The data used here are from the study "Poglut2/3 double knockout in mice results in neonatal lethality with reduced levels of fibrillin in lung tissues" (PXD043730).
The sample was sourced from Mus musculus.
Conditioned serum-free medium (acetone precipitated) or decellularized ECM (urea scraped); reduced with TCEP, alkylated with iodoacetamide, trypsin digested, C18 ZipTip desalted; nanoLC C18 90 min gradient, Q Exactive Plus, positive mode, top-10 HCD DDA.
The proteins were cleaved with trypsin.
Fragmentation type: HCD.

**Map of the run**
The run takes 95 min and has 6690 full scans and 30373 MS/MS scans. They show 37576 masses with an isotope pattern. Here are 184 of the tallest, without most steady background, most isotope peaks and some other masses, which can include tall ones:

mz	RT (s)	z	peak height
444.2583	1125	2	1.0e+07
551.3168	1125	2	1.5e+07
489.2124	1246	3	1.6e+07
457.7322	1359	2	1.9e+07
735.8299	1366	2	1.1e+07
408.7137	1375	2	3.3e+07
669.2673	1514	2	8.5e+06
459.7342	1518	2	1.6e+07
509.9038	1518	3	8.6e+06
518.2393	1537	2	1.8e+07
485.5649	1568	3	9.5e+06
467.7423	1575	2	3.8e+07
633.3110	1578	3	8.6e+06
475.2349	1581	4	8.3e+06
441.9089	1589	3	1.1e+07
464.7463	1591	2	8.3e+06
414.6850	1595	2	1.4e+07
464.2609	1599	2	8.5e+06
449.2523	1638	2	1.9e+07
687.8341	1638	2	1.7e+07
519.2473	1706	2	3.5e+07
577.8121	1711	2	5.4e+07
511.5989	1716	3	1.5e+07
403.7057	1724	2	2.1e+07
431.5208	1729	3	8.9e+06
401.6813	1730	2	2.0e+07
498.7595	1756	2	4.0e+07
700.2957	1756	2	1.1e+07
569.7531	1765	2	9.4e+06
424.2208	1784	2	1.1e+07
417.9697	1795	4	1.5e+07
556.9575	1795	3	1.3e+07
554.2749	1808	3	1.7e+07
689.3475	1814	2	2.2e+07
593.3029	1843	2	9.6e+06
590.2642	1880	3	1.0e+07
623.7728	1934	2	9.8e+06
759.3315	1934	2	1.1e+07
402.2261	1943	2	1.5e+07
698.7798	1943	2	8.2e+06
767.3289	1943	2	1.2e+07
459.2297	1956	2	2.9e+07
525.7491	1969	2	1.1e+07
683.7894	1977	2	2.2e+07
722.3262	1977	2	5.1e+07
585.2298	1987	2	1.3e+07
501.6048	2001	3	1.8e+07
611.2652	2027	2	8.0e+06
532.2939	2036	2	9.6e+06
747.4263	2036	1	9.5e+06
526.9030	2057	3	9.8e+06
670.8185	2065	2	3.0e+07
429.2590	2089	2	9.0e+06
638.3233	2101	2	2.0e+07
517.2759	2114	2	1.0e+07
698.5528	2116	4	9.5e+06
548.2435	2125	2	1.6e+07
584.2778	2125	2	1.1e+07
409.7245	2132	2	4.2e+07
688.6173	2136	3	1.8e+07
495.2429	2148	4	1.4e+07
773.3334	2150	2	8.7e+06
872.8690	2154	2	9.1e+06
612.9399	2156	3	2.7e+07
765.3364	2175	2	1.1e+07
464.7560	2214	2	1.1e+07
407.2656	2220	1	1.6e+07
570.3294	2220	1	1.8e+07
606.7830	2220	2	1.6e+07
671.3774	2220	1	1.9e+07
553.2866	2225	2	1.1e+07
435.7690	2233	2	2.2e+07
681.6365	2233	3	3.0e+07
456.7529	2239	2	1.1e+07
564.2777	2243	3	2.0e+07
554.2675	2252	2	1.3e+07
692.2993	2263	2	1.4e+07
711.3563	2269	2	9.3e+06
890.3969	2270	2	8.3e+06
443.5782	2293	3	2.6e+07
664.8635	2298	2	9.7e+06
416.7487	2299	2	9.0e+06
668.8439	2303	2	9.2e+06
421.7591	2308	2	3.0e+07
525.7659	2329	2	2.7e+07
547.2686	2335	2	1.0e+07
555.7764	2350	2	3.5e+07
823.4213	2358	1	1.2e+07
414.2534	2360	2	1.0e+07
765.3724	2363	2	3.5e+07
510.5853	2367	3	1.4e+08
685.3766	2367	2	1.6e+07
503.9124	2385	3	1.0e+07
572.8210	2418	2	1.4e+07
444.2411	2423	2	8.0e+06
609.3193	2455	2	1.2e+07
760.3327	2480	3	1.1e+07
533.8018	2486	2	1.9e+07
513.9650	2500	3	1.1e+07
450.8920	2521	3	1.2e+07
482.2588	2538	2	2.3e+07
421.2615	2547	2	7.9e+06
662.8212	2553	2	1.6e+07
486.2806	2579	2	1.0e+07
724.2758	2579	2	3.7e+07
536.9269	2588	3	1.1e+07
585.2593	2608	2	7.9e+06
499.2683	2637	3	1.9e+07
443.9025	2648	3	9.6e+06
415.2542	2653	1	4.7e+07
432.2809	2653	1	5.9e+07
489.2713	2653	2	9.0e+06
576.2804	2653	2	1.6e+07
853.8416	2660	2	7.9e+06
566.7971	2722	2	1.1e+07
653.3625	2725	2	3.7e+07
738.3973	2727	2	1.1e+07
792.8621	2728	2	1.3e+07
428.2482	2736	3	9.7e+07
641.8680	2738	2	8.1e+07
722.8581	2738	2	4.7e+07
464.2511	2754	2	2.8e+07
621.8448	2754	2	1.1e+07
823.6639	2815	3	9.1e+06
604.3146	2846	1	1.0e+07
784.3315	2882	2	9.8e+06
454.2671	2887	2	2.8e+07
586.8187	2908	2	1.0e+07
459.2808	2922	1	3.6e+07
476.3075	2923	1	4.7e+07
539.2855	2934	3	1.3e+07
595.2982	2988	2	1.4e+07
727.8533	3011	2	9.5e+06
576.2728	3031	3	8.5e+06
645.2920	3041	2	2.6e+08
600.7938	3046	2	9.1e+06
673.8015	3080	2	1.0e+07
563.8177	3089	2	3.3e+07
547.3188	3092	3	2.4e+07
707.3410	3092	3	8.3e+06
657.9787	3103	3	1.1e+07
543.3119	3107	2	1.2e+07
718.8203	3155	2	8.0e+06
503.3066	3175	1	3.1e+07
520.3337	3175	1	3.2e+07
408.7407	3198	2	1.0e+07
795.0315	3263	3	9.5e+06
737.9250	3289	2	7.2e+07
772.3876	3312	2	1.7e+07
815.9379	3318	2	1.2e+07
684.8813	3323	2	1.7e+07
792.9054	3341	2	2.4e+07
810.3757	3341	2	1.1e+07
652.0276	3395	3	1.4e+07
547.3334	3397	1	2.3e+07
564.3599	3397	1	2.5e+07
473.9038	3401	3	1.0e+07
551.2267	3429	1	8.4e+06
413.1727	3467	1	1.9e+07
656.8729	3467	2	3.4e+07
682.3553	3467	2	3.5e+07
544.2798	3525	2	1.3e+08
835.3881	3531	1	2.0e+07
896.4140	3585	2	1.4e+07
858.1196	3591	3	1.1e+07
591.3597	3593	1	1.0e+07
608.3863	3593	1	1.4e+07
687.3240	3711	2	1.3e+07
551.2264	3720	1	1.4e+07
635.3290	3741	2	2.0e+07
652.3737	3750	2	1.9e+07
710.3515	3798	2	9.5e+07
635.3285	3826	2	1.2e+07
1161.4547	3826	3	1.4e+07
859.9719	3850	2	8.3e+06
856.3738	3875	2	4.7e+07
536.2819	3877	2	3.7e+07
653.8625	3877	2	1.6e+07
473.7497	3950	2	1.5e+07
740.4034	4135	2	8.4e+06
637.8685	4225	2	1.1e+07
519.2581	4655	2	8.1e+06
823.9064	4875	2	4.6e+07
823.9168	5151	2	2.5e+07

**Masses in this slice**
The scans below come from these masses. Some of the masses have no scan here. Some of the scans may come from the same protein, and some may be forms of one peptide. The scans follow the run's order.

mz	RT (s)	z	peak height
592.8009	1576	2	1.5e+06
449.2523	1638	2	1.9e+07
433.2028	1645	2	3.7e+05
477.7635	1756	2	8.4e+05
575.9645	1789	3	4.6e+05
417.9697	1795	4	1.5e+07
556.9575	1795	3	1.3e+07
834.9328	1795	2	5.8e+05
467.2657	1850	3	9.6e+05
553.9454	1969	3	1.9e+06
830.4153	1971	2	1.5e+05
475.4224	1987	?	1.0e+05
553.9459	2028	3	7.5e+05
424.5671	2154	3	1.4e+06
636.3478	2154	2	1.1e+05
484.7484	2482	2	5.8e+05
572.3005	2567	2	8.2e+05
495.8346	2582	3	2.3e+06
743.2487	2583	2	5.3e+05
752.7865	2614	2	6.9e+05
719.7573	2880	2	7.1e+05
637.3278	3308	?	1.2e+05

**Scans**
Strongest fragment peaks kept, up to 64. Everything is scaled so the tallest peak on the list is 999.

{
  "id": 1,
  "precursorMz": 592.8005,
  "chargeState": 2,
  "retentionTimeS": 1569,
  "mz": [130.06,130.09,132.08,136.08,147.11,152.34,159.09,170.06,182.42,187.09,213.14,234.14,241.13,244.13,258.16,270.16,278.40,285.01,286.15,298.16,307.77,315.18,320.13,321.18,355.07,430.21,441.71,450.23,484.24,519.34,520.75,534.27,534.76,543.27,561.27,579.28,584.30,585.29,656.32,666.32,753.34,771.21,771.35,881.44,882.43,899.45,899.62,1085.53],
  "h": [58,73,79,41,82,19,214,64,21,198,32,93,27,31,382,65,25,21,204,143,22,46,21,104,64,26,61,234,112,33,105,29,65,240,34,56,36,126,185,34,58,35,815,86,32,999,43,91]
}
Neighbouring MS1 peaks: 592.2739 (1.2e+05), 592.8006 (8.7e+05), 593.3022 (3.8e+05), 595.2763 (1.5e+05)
Best match: VWKDATYSSK
Conf.: 99%
From: Dickkopf-related protein 2 (Dkk2, Q9QYZ8)
Fragment assignments: 130.09: y1-NH3 | 136.08: immonium Y | 147.11: y1 | 159.09: immonium W | 234.14: y2 | 244.13: int. KD | 258.16: a2 | 286.15: b2 | 315.18: int. WK | 321.18: y3 | 430.21: int. WKD | 441.71: y8-NH3++ | 450.23: y8++ | 484.24: y4 | 534.76: y9-NH3++ | 543.27: y9++ | 585.29: y5 | 656.32: y6 | 753.34: y7-H2O | 771.35: y7 | 881.44: y8-H2O | 899.45: y8 | 1085.53: y9

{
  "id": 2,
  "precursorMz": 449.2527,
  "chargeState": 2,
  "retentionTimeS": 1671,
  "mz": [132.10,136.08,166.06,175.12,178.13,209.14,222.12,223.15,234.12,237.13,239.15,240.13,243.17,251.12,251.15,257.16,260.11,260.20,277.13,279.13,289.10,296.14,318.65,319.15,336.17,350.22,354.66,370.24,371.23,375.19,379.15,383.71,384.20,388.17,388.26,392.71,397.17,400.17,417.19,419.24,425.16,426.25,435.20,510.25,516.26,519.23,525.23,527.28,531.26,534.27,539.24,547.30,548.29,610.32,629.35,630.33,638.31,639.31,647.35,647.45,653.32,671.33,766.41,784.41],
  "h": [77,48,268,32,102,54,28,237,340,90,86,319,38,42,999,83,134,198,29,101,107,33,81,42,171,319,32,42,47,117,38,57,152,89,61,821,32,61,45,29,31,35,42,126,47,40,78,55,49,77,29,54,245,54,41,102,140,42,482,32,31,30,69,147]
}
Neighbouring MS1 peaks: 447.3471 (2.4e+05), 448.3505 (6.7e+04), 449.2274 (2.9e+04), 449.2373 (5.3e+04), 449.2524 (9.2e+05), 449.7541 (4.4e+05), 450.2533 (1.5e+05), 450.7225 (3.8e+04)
Best match: LHVC(cam)QKI
Conf.: 99%
From: Dickkopf-related protein 2 (Dkk2, Q9QYZ8)
Fragment assignments: 132.10: y1 | 209.14: int. HV-CO | 223.15: a2 | 237.13: int. HV | 243.17: y2-NH3 | 251.15: b2 | 257.16: int. QK | 260.11: int. VC(cam) | 260.20: y2 | 289.10: int. C(cam)Q | 350.22: b3 | 370.24: y3-H2O | 371.23: y3-NH3 | 375.19: b6-NH3++ | 383.71: b6++ | 384.20: y6-NH3++ | 388.17: int. VC(cam)Q | 388.26: y3 | 392.71: y6++ | 397.17: int. HVC(cam) | 417.19: int. C(cam)QK | 510.25: b4 | 516.26: int. VC(cam)QK | 525.23: int. HVC(cam)Q | 531.26: y4-NH3 | 548.29: y4 | 610.32: a5 | 630.33: y5-NH3 | 638.31: b5 | 647.35: y5 | 766.41: b6 | 784.41: y6

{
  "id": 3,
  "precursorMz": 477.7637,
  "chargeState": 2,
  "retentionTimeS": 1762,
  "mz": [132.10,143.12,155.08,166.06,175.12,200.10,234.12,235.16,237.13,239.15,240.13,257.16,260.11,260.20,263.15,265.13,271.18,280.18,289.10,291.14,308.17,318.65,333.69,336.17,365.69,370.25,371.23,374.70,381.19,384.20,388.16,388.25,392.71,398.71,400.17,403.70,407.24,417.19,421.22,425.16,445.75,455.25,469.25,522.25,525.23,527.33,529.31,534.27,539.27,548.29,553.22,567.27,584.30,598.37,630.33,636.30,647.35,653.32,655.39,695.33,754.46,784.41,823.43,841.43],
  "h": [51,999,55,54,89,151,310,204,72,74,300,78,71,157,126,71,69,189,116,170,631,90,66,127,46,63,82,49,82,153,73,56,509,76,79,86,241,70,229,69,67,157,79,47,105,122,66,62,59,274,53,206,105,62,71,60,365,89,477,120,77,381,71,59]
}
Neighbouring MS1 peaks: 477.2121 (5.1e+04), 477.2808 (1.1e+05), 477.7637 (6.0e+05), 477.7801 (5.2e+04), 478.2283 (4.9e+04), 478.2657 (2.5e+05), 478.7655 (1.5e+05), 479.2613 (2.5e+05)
Compared with scan 2, the neutral mass is about 57.02 Da heavier. Recurring here: scan 2's y1, y2, y3, y4, y5, y6 and y6++. Shifted by that mass: scan 2's b2 to 308.17, b3 to 407.24, b4 to 567.27, b5 to 695.33, b6 to 823.43.
Best match: (cam)-LHVC(cam)QKI
Conf.: 65%
Other candidates: LH(cam)VC(cam)QKI (10%)
From: Dickkopf-related protein 2 (Dkk2, Q9QYZ8), if the peptide is right
Fragment assignments (first sequence): 132.10: y1 | 143.12: a1 | 237.13: int. HV | 257.16: int. QK | 260.11: int. VC(cam) | 260.20: y2 | 280.18: a2 | 289.10: int. C(cam)Q | 308.17: b2 | 370.25: y3-H2O | 371.23: y3-NH3 | 384.20: y6-NH3++ | 388.16: int. VC(cam)Q | 388.25: y3 | 392.71: y6++ | 403.70: b6-NH3++ | 407.24: b3 | 417.19: int. C(cam)QK | 469.25: parent-NH3++ | 525.23: int. HVC(cam)Q | 539.27: a4 | 548.29: y4 | 567.27: b4 | 630.33: y5-NH3 | 647.35: y5 | 695.33: b5 | 784.41: y6 | 823.43: b6

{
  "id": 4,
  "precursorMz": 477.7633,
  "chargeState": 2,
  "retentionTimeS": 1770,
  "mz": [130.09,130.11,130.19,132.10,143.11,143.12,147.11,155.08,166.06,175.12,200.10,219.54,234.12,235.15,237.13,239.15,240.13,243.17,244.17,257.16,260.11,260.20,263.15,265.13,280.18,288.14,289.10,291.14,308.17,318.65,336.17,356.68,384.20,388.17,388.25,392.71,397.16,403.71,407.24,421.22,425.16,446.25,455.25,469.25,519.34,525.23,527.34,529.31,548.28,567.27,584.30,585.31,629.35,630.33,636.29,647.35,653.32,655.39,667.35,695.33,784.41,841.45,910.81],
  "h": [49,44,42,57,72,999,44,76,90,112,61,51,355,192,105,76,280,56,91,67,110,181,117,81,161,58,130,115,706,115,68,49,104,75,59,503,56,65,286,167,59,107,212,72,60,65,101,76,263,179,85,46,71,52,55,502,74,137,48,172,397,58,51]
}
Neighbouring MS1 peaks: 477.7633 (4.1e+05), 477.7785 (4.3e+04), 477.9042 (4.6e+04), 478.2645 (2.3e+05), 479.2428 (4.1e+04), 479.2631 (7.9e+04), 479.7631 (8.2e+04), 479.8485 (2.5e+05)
Against scan 2, the neutral mass is about 57.02 Da heavier. Recurring here: scan 2's y1, y2, y3, y4, y5, y6 and y6++. Shifted by that mass: scan 2's b2 to 308.17, b3 to 407.24, b4 to 567.27, b5 to 695.33.
Best match: (cam)-LHVC(cam)QKI
Conf.: 85%
From: Dickkopf-related protein 2 (Dkk2, Q9QYZ8)
Fragment assignments: 132.10: y1 | 143.12: a1 | 237.13: int. HV | 243.17: y2-NH3 | 257.16: int. QK | 260.11: int. VC(cam) | 260.20: y2 | 280.18: a2 | 289.10: int. C(cam)Q | 308.17: b2 | 384.20: y6-NH3++ | 388.17: int. VC(cam)Q | 388.25: y3 | 392.71: y6++ | 397.16: int. HVC(cam) | 403.71: b6-NH3++ | 407.24: b3 | 469.25: parent-NH3++ | 525.23: int. HVC(cam)Q | 548.28: y4 | 567.27: b4 | 630.33: y5-NH3 | 647.35: y5 | 695.33: b5 | 784.41: y6

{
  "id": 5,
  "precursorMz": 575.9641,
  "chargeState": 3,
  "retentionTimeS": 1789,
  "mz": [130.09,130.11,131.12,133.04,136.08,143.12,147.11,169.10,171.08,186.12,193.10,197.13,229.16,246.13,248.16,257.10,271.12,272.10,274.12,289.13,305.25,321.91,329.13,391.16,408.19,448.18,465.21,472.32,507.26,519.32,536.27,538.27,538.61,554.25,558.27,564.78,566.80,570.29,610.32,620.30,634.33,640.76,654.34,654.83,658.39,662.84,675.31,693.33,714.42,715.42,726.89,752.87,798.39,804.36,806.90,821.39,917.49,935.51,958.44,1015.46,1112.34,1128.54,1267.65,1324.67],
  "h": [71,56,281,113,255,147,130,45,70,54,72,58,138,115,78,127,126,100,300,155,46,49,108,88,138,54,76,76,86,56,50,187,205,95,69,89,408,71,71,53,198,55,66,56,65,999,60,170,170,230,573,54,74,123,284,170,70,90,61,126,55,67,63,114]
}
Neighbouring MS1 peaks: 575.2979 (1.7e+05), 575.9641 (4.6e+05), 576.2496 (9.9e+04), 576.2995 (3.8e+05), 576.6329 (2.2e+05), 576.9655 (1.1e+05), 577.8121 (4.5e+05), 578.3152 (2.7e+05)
Best match: IC(cam)KPVLH(cam)QGEVC(cam)TK
Conf.: 65%
Other candidates: IC(cam)K(cam)PVLHQGEVC(cam)TK (10%)
From: Dickkopf-related protein 2 (Dkk2, Q9QYZ8), if the peptide is right
Fragment assignments (first sequence): 130.09: y1-NH3 | 133.04: immonium C(cam) | 147.11: y1 | 193.10: b3-NH3++ | 197.13: int. PV | 246.13: a2 | 248.16: y2 | 274.12: b2 | 289.13: int. C(cam)K | 391.16: y3-NH3 | 408.19: y3 | 507.26: y4 | 538.27: y13+++ | 538.61: y13+++ 13C | 564.78: y9++ | 570.29: parent-NH3+++ | 610.32: b10++ | 654.34: y11-NH3++ | 662.84: y11++ | 675.31: y6-H2O | 693.33: y6 | 726.89: y12++ | 798.39: y13-NH3++ | 804.36: y7-NH3 | 806.90: y13++ | 821.39: y7 | 1015.46: y8 | 1128.54: y9 | 1324.67: y11

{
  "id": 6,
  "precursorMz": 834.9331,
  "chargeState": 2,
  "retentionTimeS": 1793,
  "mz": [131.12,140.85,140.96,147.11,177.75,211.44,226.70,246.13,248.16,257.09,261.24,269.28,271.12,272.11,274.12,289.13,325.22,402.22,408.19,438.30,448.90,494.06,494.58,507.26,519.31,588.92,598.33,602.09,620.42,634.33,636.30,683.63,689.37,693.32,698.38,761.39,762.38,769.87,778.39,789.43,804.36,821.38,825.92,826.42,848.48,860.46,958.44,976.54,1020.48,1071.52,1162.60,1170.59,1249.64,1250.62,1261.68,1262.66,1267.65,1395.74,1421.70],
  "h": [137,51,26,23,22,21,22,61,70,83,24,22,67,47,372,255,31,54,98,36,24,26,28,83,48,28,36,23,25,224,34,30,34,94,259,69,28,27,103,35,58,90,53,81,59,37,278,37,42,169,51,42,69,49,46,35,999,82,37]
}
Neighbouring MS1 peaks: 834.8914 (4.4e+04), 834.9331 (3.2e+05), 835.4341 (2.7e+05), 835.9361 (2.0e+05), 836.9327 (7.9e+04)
Best match: IC(cam)KPVLHQGEVC(cam)TK
Conf.: 99%
From: Dickkopf-related protein 2 (Dkk2, Q9QYZ8)
Fragment assignments: 147.11: y1 | 246.13: a2 | 248.16: y2 | 274.12: b2 | 289.13: int. C(cam)K | 325.22: int. KPV | 402.22: b3 | 408.19: y3 | 438.30: int. KPVL | 507.26: y4 | 598.33: b5 | 634.33: y11++ | 636.30: y5 | 689.37: y12-H2O++ | 693.32: y6 | 698.38: y12++ | 769.87: y13-NH3++ | 778.39: y13++ | 804.36: y7-NH3 | 821.38: y7 | 825.92: parent-H2O++ | 826.42: parent-NH3++ | 848.48: b7 | 958.44: y8 | 976.54: b8 | 1071.52: y9 | 1162.60: b10 | 1170.59: y10 | 1249.64: y11-H2O | 1250.62: y11-NH3 | 1261.68: b11 | 1267.65: y11 | 1395.74: y12 | 1421.70: b12

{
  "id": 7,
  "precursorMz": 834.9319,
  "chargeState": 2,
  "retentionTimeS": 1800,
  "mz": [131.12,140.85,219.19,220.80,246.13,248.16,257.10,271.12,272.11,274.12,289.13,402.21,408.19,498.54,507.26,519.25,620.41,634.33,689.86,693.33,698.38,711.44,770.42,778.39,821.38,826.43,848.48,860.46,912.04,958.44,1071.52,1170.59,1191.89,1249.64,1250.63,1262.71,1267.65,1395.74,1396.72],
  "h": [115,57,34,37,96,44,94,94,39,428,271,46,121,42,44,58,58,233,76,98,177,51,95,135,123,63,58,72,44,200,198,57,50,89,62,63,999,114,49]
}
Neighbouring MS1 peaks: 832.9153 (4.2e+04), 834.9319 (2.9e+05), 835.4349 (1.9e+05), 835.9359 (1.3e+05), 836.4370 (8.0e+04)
Same precursor as scan 6 and at about the same time. Recurring here: that scan's y8, y9, y10, y11, y11++, y12, y12++ and y13++.
Best match: IC(cam)KPVLHQGEVC(cam)TK
Conf.: 99%
From: Dickkopf-related protein 2 (Dkk2, Q9QYZ8)
Fragment assignments: 246.13: a2 | 248.16: y2 | 274.12: b2 | 289.13: int. C(cam)K | 402.21: b3 | 408.19: y3 | 507.26: y4 | 634.33: y11++ | 689.86: y12-NH3++ | 693.33: y6 | 698.38: y12++ | 778.39: y13++ | 821.38: y7 | 848.48: b7 | 958.44: y8 | 1071.52: y9 | 1170.59: y10 | 1249.64: y11-H2O | 1250.63: y11-NH3 | 1267.65: y11 | 1395.74: y12

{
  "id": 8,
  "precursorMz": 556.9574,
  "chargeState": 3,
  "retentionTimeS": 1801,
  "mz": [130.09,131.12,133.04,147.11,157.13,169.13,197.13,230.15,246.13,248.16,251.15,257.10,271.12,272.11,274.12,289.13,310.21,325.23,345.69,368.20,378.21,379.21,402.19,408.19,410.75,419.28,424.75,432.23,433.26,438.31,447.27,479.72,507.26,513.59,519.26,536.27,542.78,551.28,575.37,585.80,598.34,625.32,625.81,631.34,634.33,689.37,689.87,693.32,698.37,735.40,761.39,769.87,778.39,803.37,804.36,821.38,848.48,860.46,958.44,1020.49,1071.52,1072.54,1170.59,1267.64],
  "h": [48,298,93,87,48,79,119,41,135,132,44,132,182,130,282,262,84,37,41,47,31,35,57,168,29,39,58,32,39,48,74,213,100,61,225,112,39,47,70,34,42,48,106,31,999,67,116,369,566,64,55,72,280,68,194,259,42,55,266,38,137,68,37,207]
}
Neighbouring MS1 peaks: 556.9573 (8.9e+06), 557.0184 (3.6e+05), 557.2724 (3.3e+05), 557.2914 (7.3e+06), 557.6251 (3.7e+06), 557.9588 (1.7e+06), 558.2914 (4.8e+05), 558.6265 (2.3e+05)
Same neutral mass as scan 7, at another charge and at about the same time. Recurring here: that scan's y7, y8, y9, y10, y11, y11++, y12++ and y13++.
Best match: IC(cam)KPVLHQGEVC(cam)TK
Conf.: 99%
From: Dickkopf-related protein 2 (Dkk2, Q9QYZ8)
Fragment assignments: 130.09: y1-NH3 | 133.04: immonium C(cam) | 147.11: y1 | 169.13: int. PV-CO | 197.13: int. PV | 230.15: y2-H2O | 246.13: a2 | 248.16: y2 | 251.15: int. LH | 274.12: b2 | 289.13: int. C(cam)K | 310.21: int. PVL | 325.23: int. KPV | 379.21: int. LHQ | 402.19: y7-H2O++ | 408.19: y3 | 424.75: b7++ | 438.31: int. KPVL | 447.27: int. PVLH | 479.72: y8++ | 507.26: y4 | 519.26: y13+++ | 536.27: y9++ | 551.28: parent-NH3+++ | 585.80: y10++ | 598.34: b5 | 625.32: y11-H2O++ | 625.81: y11-NH3++ | 631.34: b11++ | 634.33: y11++ | 689.37: y12-H2O++ | 689.87: y12-NH3++ | 693.32: y6 | 698.37: y12++ | 769.87: y13-NH3++ | 778.39: y13++ | 803.37: y7-H2O | 804.36: y7-NH3 | 821.38: y7 | 848.48: b7 | 958.44: y8 | 1071.52: y9 | 1170.59: y10 | 1267.64: y11

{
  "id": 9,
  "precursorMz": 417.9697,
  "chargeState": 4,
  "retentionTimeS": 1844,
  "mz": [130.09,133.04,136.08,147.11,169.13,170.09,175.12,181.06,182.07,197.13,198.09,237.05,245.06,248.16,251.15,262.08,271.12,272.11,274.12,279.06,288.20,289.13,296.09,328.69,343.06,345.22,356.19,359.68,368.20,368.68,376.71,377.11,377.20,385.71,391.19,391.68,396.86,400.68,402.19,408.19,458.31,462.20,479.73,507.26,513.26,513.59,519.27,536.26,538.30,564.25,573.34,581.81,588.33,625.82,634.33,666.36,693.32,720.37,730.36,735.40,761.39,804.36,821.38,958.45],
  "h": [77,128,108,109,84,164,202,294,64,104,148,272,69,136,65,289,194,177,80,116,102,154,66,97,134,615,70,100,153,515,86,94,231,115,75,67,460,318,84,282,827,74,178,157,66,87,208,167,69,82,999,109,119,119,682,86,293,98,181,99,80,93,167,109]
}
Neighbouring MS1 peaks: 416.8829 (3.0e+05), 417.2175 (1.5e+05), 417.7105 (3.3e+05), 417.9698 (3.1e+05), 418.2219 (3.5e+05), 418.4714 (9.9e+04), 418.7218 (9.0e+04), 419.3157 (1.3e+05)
Same neutral mass as scan 7, in a different charge state. The peaks in common include scan 7's b2, y2, y3, y4, y6, y7, y8 and y11++.
Best match: IC(cam)KPVLHQGEVC(cam)TK
Conf.: 99%
From: Dickkopf-related protein 2 (Dkk2, Q9QYZ8)
Fragment assignments: 130.09: y1-NH3 | 133.04: immonium C(cam) | 147.11: y1 | 248.16: y2 | 274.12: b2 | 402.19: y7-H2O++ | 408.19: y3 | 479.73: y8++ | 507.26: y4 | 519.27: y13+++ | 536.26: y9++ | 581.81: b10++ | 625.82: y11-NH3++ | 634.33: y11++ | 693.32: y6 | 804.36: y7-NH3 | 821.38: y7 | 958.45: y8

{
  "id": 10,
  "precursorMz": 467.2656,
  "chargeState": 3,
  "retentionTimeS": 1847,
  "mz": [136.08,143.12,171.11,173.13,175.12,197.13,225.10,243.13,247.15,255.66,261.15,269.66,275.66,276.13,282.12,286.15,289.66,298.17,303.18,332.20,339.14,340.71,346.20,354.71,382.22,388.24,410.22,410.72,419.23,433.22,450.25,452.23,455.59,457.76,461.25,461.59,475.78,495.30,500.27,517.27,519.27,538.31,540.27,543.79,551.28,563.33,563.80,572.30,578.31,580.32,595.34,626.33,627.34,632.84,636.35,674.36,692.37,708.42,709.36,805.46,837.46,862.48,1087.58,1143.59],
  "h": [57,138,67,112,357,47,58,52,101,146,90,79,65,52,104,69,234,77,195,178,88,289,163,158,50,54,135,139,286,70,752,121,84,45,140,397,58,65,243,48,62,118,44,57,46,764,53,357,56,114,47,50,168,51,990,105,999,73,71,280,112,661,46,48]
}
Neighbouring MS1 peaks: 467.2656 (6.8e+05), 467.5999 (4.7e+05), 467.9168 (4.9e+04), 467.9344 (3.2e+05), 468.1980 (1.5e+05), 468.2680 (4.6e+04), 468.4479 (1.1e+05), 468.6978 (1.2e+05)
Best match: KKGSHGLEIFQR
Conf.: 99%
From: Dickkopf-related protein 2 (Dkk2, Q9QYZ8)
Fragment assignments: 143.12: int. GL-CO | 171.11: int. GL | 175.12: y1 | 225.10: int. SH | 243.13: int. LE | 261.15: b5-NH3++ | 269.66: b5++ | 276.13: int. FQ | 282.12: int. GSH | 286.15: y2-NH3 | 289.66: b6-NH3++ | 298.17: b6++ | 303.18: y2 | 339.14: int. GSHG | 346.20: b7-NH3++ | 354.71: b7++ | 410.22: int. KGSH | 410.72: b8-NH3++ | 419.23: b8++ | 433.22: y3-NH3 | 450.25: y3 | 461.59: parent-NH3+++ | 475.78: b9++ | 500.27: y8++ | 538.31: b5 | 543.79: y9++ | 563.33: y4 | 572.30: y10++ | 578.31: b6-NH3 | 595.34: b6 | 627.34: y11-H2O++ | 636.35: y11++ | 674.36: y5-H2O | 692.37: y5 | 708.42: b7 | 805.46: y6 | 837.46: b8 | 862.48: y7 | 1143.59: y10

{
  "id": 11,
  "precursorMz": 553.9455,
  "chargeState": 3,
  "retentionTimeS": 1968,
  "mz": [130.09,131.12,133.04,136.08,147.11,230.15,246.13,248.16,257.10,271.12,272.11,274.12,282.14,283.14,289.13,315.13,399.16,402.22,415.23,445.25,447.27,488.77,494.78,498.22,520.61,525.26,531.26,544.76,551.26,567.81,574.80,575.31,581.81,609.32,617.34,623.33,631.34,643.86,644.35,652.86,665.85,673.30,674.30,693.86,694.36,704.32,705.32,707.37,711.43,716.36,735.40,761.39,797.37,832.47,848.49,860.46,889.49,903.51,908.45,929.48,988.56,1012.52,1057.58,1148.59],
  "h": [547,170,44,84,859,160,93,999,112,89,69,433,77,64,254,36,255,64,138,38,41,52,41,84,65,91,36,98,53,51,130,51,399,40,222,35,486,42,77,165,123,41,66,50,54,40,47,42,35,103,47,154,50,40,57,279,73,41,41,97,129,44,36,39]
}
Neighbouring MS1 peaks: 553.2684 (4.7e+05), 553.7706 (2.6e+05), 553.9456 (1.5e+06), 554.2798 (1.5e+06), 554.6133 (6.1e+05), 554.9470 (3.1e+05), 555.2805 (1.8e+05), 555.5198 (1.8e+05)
Relative to scan 7, the neutral mass is about 9.03 Da lighter. Shared peaks include scan 7's b2, b3, b7 and y2. Shifted by that mass, divided by the ion's charge: that scan's y3 to 399.16, y4 to 498.22, y12++ to 693.86.
Best match: IC(cam)KPVLHQGEVC(triox)TK
Conf.: 80%
From: Dickkopf-related protein 2 (Dkk2, Q9QYZ8), if the peptide is right
Fragment assignments: 130.09: y1-NH3 | 133.04: immonium C(cam) | 147.11: y1 | 230.15: y2-H2O | 246.13: a2 | 248.16: y2 | 274.12: b2 | 289.13: int. C(cam)K | 315.13: int. QGE | 399.16: y3 | 402.22: b3 | 447.27: int. PVLH | 488.77: b8++ | 498.22: y4 | 581.81: b10++ | 631.34: b11++ | 693.86: y12++ | 694.36: y12++ 13C | 711.43: b6 | 848.49: b7

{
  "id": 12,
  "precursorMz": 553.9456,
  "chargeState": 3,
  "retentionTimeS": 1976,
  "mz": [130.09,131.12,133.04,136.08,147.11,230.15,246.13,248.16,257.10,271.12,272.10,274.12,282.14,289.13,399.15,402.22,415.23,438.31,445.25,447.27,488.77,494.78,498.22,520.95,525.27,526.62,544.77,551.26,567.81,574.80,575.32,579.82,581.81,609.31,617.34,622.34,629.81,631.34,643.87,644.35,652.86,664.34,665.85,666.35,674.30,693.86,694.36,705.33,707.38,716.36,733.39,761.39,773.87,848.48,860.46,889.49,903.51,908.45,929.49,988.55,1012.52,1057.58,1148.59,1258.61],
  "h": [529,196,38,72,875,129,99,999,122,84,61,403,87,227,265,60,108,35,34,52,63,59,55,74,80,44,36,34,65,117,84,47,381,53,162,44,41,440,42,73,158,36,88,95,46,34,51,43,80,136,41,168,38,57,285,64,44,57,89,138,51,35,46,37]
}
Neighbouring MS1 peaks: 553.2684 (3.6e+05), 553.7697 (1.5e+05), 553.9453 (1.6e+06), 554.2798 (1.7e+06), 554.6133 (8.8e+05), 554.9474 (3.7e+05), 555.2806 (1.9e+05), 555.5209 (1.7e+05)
Relative to scan 7, this peptide measures about 9.03 Da lighter. Shared peaks include scan 7's b2, b3, b7 and y2. Shifted by that mass, divided by the ion's charge: scan 7's y3 to 399.15, y4 to 498.22, y11 to 1258.61, y11++ to 629.81, y12++ to 693.86.
Best match: IC(cam)KPVLHQGEVC(triox)TK
Conf.: 85%
From: Dickkopf-related protein 2 (Dkk2, Q9QYZ8)
Fragment assignments: 130.09: y1-NH3 | 133.04: immonium C(cam) | 147.11: y1 | 230.15: y2-H2O | 246.13: a2 | 248.16: y2 | 274.12: b2 | 289.13: int. C(cam)K | 399.15: y3 | 402.22: b3 | 438.31: int. KPVL | 447.27: int. PVLH | 488.77: b8++ | 498.22: y4 | 581.81: b10++ | 622.34: b11-H2O++ | 629.81: y11++ | 631.34: b11++ | 693.86: y12++ | 694.36: y12++ 13C | 773.87: y13++ | 848.48: b7 | 1258.61: y11

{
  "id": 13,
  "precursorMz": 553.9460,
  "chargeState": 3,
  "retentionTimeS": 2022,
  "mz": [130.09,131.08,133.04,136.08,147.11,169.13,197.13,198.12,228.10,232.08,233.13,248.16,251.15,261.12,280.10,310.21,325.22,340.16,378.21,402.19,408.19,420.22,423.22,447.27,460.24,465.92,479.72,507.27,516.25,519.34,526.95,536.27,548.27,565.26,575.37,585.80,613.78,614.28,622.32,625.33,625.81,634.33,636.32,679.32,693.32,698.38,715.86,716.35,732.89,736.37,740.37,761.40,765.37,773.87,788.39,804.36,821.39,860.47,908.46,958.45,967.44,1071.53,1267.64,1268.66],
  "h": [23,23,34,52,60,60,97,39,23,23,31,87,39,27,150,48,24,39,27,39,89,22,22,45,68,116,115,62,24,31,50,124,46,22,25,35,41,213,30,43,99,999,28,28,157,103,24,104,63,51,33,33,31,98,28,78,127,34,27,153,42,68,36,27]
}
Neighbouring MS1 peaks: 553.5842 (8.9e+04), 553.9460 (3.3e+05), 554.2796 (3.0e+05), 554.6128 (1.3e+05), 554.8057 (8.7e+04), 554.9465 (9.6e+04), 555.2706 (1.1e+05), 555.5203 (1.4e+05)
The same precursor as scan 12. A modification may sit on another residue here, which would move the fragments between the two sites. The peaks in common include that scan's y1, y2 and y13++.
Best match: IC(triox)KPVLHQGEVC(cam)TK
Conf.: 90%
From: Dickkopf-related protein 2 (Dkk2, Q9QYZ8)
Fragment assignments: 130.09: y1-NH3 | 133.04: immonium C(cam) | 147.11: y1 | 169.13: int. PV-CO | 197.13: int. PV | 248.16: y2 | 251.15: int. LH | 280.10: int. C(triox)K | 310.21: int. PVL | 325.22: int. KPV | 402.19: y7-H2O++ | 408.19: y3 | 420.22: b7++ | 423.22: y11+++ | 447.27: int. PVLH | 465.92: y12+++ | 479.72: y8++ | 507.27: y4 | 516.25: y13+++ | 536.27: y9++ | 548.27: parent-NH3+++ | 585.80: y10++ | 625.33: y11-H2O++ | 625.81: y11-NH3++ | 634.33: y11++ | 693.32: y6 | 698.38: y12++ | 765.37: y13-NH3++ | 773.87: y13++ | 804.36: y7-NH3 | 821.39: y7 | 958.45: y8 | 1071.53: y9 | 1267.64: y11

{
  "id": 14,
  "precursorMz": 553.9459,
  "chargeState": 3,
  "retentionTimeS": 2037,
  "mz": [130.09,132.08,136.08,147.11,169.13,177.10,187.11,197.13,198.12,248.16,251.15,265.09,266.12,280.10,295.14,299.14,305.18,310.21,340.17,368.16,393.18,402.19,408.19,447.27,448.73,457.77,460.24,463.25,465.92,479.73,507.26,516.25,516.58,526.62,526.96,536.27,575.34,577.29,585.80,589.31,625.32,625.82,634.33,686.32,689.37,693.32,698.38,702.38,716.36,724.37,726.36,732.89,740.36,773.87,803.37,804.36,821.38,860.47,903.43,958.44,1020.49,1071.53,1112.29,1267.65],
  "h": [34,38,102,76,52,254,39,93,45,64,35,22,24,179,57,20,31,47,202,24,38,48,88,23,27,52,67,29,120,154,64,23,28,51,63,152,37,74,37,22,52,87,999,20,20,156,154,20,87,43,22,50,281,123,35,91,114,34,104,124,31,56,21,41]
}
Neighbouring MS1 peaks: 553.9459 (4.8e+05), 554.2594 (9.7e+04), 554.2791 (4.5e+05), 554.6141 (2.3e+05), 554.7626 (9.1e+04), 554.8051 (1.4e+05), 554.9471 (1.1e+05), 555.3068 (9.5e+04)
Same precursor as scan 13 and at about the same time. Shared peaks include that scan's y9++, y10++, y11, y11++, y12++, y12+++, y13++ and y13+++.
Best match: IC(triox)KPVLHQGEVC(cam)TK
Conf.: 90%
From: Dickkopf-related protein 2 (Dkk2, Q9QYZ8)
Fragment assignments: 130.09: y1-NH3 | 147.11: y1 | 169.13: int. PV-CO | 197.13: int. PV | 248.16: y2 | 251.15: int. LH | 265.09: b2 | 266.12: int. HQ | 280.10: int. C(triox)K | 310.21: int. PVL | 393.18: b3 | 402.19: y7-H2O++ | 408.19: y3 | 447.27: int. PVLH | 465.92: y12+++ | 479.73: y8++ | 507.26: y4 | 516.25: y13+++ | 516.58: y13+++ 13C | 536.27: y9++ | 577.29: b10++ | 585.80: y10++ | 589.31: b5 | 625.32: y11-H2O++ | 625.82: y11-NH3++ | 634.33: y11++ | 689.37: y12-H2O++ | 693.32: y6 | 698.38: y12++ | 702.38: b6 | 773.87: y13++ | 803.37: y7-H2O | 804.36: y7-NH3 | 821.38: y7 | 958.44: y8 | 1071.53: y9 | 1267.65: y11

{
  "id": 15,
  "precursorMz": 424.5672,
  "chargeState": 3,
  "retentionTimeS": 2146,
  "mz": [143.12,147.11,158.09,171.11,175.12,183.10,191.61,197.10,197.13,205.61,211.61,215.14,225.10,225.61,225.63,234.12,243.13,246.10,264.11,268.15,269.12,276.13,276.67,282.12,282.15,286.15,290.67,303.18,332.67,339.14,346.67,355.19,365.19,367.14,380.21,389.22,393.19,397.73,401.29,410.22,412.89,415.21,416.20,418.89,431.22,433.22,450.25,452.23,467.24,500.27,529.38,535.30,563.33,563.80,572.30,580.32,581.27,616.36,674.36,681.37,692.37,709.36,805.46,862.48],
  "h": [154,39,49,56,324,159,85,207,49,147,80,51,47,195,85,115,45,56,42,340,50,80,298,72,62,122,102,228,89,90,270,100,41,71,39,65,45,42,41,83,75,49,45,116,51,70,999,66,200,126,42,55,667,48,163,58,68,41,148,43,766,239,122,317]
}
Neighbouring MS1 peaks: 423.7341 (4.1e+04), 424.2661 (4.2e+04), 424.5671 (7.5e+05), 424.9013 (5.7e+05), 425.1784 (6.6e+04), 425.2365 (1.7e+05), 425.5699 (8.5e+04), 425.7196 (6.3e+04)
Compared with scan 10, the neutral mass is about 128.10 Da lighter. Shared peaks include scan 10's y2, y3, y4, y5, y6, y7, y8++ and y10++. Moved by the same mass, divided by the ion's charge: scan 10's b5 to 410.22 (b4 here), b5++ to 205.61 (b4++ here), b6 to 467.24 (b5 here), b6++ to 234.12 (b5++ here), b7 to 580.32 (b6 here).
Best match: KGSHGLEIFQR
Conf.: 99%
From: Dickkopf-related protein 2 (Dkk2, Q9QYZ8) (or a close relative)
Fragment assignments: 143.12: int. GL-CO | 158.09: y1-NH3 | 171.11: int. GL | 175.12: y1 | 197.10: b4-NH3++ | 205.61: b4++ | 215.14: int. LE-CO | 225.10: int. SH | 225.61: b5-NH3++ | 225.63: y3++ | 234.12: b5++ | 243.13: int. LE | 264.11: int. GSH-H2O | 276.13: int. FQ | 282.12: int. GSH | 282.15: b6-NH3++ | 286.15: y2-NH3 | 290.67: b6++ | 303.18: y2 | 339.14: int. GSHG | 346.67: b7-NH3++ | 355.19: b7++ | 389.22: int. IFQ | 393.19: b4-NH3 | 410.22: b4 | 418.89: parent-NH3+++ | 433.22: y3-NH3 | 450.25: y3 | 467.24: b5 | 500.27: y8++ | 563.33: y4 | 572.30: y10++ | 580.32: b6 | 674.36: y5-H2O | 681.37: a7 | 692.37: y5 | 709.36: b7 | 805.46: y6 | 862.48: y7

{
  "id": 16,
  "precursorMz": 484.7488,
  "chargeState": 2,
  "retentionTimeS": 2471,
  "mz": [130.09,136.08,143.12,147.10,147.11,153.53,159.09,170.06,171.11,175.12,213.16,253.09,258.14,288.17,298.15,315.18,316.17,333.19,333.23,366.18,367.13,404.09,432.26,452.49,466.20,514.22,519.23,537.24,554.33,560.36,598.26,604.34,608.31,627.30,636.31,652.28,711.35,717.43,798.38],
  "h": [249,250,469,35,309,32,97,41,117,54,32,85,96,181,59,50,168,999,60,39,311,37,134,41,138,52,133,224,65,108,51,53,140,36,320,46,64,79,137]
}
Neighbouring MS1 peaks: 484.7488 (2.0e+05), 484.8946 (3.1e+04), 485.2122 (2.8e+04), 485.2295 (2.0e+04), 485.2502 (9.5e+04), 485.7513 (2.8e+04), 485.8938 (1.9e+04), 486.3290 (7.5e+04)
Best match: GLSC(triox)KVWK
Conf.: 90%
From: Dickkopf-related protein 2 (Dkk2, Q9QYZ8)
Fragment assignments: 130.09: y1-NH3 | 143.12: a2 | 147.11: y1 | 159.09: immonium W | 171.11: b2 | 258.14: b3 | 315.18: y2-H2O | 316.17: y2-NH3 | 333.19: y2 | 367.13: int. SC(triox)K | 432.26: y3 | 466.20: int. SC(triox)KV | 537.24: b5 | 560.36: y4 | 608.31: a6 | 636.31: b6 | 711.35: y5 | 798.38: y6

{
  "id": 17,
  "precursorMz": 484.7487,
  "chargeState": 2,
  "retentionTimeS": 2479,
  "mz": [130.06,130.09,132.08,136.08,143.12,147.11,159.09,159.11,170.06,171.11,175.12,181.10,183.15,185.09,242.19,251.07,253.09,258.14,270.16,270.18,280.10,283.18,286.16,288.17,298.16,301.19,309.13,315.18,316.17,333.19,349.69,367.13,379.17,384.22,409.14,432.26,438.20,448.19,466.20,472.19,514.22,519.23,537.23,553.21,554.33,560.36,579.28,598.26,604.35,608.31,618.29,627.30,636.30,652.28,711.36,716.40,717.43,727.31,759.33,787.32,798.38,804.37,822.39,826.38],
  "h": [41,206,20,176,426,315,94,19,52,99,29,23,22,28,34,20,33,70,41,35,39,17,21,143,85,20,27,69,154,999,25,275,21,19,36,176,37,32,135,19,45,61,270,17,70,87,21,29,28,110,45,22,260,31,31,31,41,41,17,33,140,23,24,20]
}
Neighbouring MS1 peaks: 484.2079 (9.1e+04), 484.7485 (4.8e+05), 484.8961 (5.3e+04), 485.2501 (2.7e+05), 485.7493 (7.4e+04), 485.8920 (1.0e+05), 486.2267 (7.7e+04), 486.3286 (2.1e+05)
The same precursor as scan 16 and at about the same time. Shared peaks include scan 16's b5, b6, y1, y2, y3, y4, y5 and y6.
Best match: GLSC(triox)KVWK
Conf.: 90%
From: Dickkopf-related protein 2 (Dkk2, Q9QYZ8)
Fragment assignments: 130.09: y1-NH3 | 143.12: a2 | 147.11: y1 | 159.09: immonium W | 171.11: b2 | 258.14: b3 | 280.10: int. C(triox)K | 286.16: int. VW | 315.18: y2-H2O | 316.17: y2-NH3 | 333.19: y2 | 367.13: int. SC(triox)K | 379.17: int. C(triox)KV | 409.14: b4 | 432.26: y3 | 466.20: int. SC(triox)KV | 519.23: b5-H2O | 537.23: b5 | 560.36: y4 | 608.31: a6 | 618.29: b6-H2O | 636.30: b6 | 711.36: y5 | 798.38: y6 | 804.37: b7-H2O | 822.39: b7

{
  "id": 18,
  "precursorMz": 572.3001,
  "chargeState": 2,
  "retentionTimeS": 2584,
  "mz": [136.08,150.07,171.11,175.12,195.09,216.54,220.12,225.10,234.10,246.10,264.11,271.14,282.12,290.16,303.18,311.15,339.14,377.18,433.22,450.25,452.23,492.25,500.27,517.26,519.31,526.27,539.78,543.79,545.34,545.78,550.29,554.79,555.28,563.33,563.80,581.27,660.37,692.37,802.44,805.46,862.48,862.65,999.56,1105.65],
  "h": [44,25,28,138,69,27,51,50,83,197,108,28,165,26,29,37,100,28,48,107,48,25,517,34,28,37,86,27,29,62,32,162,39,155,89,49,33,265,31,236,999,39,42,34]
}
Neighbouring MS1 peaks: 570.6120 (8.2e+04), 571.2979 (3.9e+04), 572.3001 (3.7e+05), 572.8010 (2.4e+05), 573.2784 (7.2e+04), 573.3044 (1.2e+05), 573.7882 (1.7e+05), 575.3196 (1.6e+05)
Against scan 15, this peptide measures about 128.09 Da lighter. Recurring here: scan 15's y1, y2, y3, y4, y5, y6, y7 and y8++. Moved by the same mass: that scan's b4 to 282.12 (b3 here), b5 to 339.14 (b4 here), b6 to 452.23 (b5 here), b7 to 581.27 (b6 here).
Best match: GSHGLEIFQR
Conf.: 99%
From: Dickkopf-related protein 2 (Dkk2, Q9QYZ8) (or a close relative)
Fragment assignments: 171.11: int. GL | 175.12: y1 | 195.09: int. HG | 225.10: int. SH | 264.11: b3-H2O | 282.12: b3 | 303.18: y2 | 311.15: a4 | 339.14: b4 | 433.22: y3-NH3 | 450.25: y3 | 452.23: b5 | 500.27: y8++ | 543.79: y9++ | 563.33: y4 | 581.27: b6 | 692.37: y5 | 805.46: y6 | 862.48: y7

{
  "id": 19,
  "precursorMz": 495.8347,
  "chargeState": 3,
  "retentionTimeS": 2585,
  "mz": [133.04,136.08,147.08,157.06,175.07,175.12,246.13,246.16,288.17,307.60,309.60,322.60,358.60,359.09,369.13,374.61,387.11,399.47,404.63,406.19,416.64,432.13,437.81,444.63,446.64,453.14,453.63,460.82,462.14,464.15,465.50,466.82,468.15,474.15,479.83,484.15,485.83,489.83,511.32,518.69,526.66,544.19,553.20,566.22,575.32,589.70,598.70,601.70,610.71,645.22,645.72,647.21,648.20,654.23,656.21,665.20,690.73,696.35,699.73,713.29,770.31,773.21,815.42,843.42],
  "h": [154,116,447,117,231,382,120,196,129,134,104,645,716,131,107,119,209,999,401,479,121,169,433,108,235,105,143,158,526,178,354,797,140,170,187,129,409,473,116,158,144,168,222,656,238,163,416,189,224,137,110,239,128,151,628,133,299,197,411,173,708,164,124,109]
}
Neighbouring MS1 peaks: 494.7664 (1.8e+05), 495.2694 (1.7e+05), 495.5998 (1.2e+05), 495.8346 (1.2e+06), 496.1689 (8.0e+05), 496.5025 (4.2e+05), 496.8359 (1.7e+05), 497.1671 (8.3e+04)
Best match: SSDC(cam)IDGFC(cam)C(cam)AR + a calcium ion in place of two protons (+37.947 Da) (site open)
Conf.: 90%
From: Dickkopf-related protein 2 (Dkk2, Q9QYZ8)
Fragment assignments: 133.04: immonium C(cam) | 147.08: a2 | 157.06: b2-H2O | 175.07: b2 | 175.12: y1 | 246.16: y2 | 399.47: y9+++ | 406.19: y3 | 437.81: y10+++ | 453.14: y7-H2O++ | 453.63: y7-NH3++ | 462.14: y7++ | 466.82: y11+++ | 489.83: parent-H2O+++ | 518.69: y8++ | 566.22: y4 | 589.70: y9-H2O++ | 598.70: y9++ | 647.21: y10-H2O++ | 656.21: y10++ | 690.73: y11-H2O++ | 699.73: y11++ | 713.29: y5 | 770.31: y6 | 773.21: b7

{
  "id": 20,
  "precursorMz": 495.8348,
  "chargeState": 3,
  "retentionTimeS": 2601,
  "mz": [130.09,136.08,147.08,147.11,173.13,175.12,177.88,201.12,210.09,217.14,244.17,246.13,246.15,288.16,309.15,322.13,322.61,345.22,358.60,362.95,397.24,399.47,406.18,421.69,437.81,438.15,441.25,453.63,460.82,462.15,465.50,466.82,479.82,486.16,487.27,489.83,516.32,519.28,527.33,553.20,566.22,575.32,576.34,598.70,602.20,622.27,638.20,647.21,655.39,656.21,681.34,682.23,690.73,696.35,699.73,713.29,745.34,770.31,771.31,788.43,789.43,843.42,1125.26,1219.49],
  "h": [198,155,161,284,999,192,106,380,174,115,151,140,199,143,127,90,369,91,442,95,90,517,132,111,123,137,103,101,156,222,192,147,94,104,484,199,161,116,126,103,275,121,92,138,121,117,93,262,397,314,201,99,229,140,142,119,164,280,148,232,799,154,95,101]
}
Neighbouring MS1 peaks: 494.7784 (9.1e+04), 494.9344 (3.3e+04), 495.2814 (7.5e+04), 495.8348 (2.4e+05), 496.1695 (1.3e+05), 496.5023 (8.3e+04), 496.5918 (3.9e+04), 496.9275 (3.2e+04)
The same precursor as scan 19 and at about the same time. Shared peaks include that scan's y6, y7++, y9++, y9+++, y10++, y10+++, y11++ and y11+++.
Best match: SSDC(cam)IDGFC(cam)C(cam)AR with a calcium ion in place of two protons (+37.947 Da); the site is not settled
Conf.: 90%
From: Dickkopf-related protein 2 (Dkk2, Q9QYZ8)
Fragment assignments: 147.08: a2 | 175.12: y1 | 246.15: y2 | 399.47: y9+++ | 406.18: y3 | 437.81: y10+++ | 438.15: y10+++ 13C | 453.63: y7-NH3++ | 462.15: y7++ | 466.82: y11+++ | 489.83: parent-H2O+++ | 566.22: y4 | 598.70: y9++ | 647.21: y10-H2O++ | 656.21: y10++ | 690.73: y11-H2O++ | 699.73: y11++ | 713.29: y5 | 770.31: y6

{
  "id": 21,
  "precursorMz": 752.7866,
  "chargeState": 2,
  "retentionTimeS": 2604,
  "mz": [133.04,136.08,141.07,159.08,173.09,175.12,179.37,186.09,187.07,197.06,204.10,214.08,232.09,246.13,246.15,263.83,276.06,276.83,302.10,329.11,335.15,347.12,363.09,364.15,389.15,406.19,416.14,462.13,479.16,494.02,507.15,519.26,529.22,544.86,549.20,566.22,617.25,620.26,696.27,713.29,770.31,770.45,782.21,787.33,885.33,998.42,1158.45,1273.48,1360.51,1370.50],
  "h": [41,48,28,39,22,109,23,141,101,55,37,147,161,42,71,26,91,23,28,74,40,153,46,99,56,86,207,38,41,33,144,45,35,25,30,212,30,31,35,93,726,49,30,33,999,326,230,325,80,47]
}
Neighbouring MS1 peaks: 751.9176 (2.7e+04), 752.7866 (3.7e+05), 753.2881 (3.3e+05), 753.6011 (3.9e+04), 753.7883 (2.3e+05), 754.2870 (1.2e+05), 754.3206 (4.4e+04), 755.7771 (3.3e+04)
Against scan 20, this peptide measures about 19.08 Da heavier. The peaks in common include that scan's y1, y2, y3, y4, y5 and y6.
Best match: (cam)-SSDC(cam)IDGFC(cam)C(cam)AR
Conf.: 85%
From: Dickkopf-related protein 2 (Dkk2, Q9QYZ8)
Fragment assignments: 133.04: immonium C(cam) | 175.12: y1 | 204.10: a2 | 214.08: b2-H2O | 232.09: b2 | 246.15: y2 | 276.06: int. DC(cam) | 329.11: b3-H2O | 347.12: b3 | 363.09: int. SDC(cam) | 389.15: int. DC(cam)I | 406.19: y3 | 479.16: a4 | 507.15: b4 | 549.20: y4-NH3 | 566.22: y4 | 696.27: y5-NH3 | 713.29: y5 | 770.31: y6 | 885.33: y7 | 998.42: y8 | 1158.45: y9 | 1273.48: y10 | 1360.51: y11

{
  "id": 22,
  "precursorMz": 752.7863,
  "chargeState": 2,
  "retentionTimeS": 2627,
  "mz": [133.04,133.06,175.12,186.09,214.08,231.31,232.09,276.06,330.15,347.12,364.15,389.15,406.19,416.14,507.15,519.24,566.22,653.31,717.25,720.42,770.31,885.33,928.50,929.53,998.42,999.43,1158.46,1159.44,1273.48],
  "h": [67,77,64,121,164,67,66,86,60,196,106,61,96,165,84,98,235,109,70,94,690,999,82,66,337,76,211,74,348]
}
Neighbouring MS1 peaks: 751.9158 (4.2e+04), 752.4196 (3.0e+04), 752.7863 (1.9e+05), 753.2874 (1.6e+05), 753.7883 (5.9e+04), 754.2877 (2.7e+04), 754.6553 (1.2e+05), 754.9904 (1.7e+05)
The same precursor as scan 21 and at about the same time. The peaks in common include that scan's y1, y3, y4, y6, y7, y8, y9 and y10.
Best match: (cam)-SSDC(cam)IDGFC(cam)C(cam)AR
Conf.: 70%
From: Dickkopf-related protein 2 (Dkk2, Q9QYZ8), if the peptide is right
Fragment assignments: 133.04: immonium C(cam) | 175.12: y1 | 214.08: b2-H2O | 232.09: b2 | 276.06: int. DC(cam) | 347.12: b3 | 389.15: int. DC(cam)I | 406.19: y3 | 507.15: b4 | 566.22: y4 | 717.25: b6-H2O | 770.31: y6 | 885.33: y7 | 998.42: y8 | 1158.46: y9 | 1273.48: y10

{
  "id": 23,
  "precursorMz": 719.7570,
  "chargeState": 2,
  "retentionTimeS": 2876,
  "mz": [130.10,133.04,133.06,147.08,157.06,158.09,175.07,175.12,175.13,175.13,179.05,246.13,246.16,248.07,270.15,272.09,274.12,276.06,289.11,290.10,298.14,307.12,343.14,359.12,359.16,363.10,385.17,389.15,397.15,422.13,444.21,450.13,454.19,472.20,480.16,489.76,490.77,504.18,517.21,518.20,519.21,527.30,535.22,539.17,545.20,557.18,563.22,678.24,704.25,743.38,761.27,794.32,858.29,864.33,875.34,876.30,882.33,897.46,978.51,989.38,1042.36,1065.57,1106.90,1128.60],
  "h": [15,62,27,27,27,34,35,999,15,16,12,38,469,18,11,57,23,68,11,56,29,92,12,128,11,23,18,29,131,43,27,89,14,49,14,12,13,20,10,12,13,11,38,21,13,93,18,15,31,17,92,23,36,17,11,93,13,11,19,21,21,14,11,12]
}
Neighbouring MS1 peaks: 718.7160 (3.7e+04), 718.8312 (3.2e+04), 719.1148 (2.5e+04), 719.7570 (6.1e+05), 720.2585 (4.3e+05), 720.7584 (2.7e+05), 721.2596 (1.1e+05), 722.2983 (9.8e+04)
Against scan 21, this peptide measures about 66.06 Da lighter. Recurring here: that scan's y1 and y2. Moved by the same mass: scan 21's y6 to 704.25 (y5 here).
Best match: SSDC(cam)IDGFC(cam)C(triox)AR
Conf.: 90%
From: Dickkopf-related protein 2 (Dkk2, Q9QYZ8)
Fragment assignments: 133.04: immonium C(cam) | 147.08: a2 | 157.06: b2-H2O | 158.09: y1-NH3 | 175.07: b2 | 175.12: y1 | 246.13: int. C(cam)I-CO | 246.16: y2 | 248.07: int. DC(cam)-CO | 272.09: b3-H2O | 274.12: int. C(cam)I | 276.06: int. DC(cam) | 290.10: b3 | 363.10: int. SDC(cam) | 389.15: int. DC(cam)I | 397.15: y3 | 422.13: a4 | 450.13: b4 | 504.18: int. DC(cam)ID | 535.22: a5 | 539.17: y4-H2O | 545.20: b5-H2O | 557.18: y4 | 563.22: b5 | 678.24: b6 | 704.25: y5 | 761.27: y6 | 858.29: y7-H2O | 864.33: b8-H2O | 876.30: y7 | 882.33: b8 | 989.38: y8 | 1042.36: b9

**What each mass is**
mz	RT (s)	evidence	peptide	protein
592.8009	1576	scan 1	VWKDATYSSK	Dkk2
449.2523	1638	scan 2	LHVC(cam)QKI	Dkk2
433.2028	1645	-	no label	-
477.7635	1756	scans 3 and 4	(cam)-LHVC(cam)QKI	Dkk2
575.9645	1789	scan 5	IC(cam)KPVLH(cam)QGEVC(cam)TK (uncertain)	Dkk2, if the peptide is right
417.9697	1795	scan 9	IC(cam)KPVLHQGEVC(cam)TK	Dkk2
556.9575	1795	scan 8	IC(cam)KPVLHQGEVC(cam)TK	Dkk2
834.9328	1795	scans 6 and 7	IC(cam)KPVLHQGEVC(cam)TK	Dkk2
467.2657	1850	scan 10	KKGSHGLEIFQR	Dkk2
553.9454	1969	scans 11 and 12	IC(cam)KPVLHQGEVC(triox)TK	Dkk2
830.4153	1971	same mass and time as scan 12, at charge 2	IC(cam)KPVLHQGEVC(triox)TK	Dkk2
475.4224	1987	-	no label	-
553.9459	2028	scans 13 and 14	IC(triox)KPVLHQGEVC(cam)TK	Dkk2
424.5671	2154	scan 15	KGSHGLEIFQR	Dkk2 (or a close relative)
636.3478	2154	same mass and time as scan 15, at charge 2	KGSHGLEIFQR	Dkk2 (or a close relative)
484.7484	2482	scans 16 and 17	GLSC(triox)KVWK	Dkk2
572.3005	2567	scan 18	GSHGLEIFQR	Dkk2 (or a close relative)
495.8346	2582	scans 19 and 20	SSDC(cam)IDGFC(cam)C(cam)AR with a calcium ion in place of two protons (+37.947 Da); the site is not settled	Dkk2
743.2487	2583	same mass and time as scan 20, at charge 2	SSDC(cam)IDGFC(cam)C(cam)AR and a calcium ion in place of two protons (+37.947 Da), position not fixed by the fragments	Dkk2
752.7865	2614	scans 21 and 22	(cam)-SSDC(cam)IDGFC(cam)C(cam)AR	Dkk2
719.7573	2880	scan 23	SSDC(cam)IDGFC(cam)C(triox)AR	Dkk2
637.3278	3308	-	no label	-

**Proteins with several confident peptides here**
- Scans 1, 2, 4, 6, 7, 8, 9, 10, 12, 13, 14, 15, 16, 17, 18, 19, 20, 21 and 23: 8 peptides of Dickkopf-related protein 2 (Dkk2, Q9QYZ8). These scans cover residues 186-197, 203-216, 219-230, 236-250 and 253-259 of its 259 residues. 2 of the peptides could also come from a close relative. Scans 3, 5, 11 and 22 may belong here too.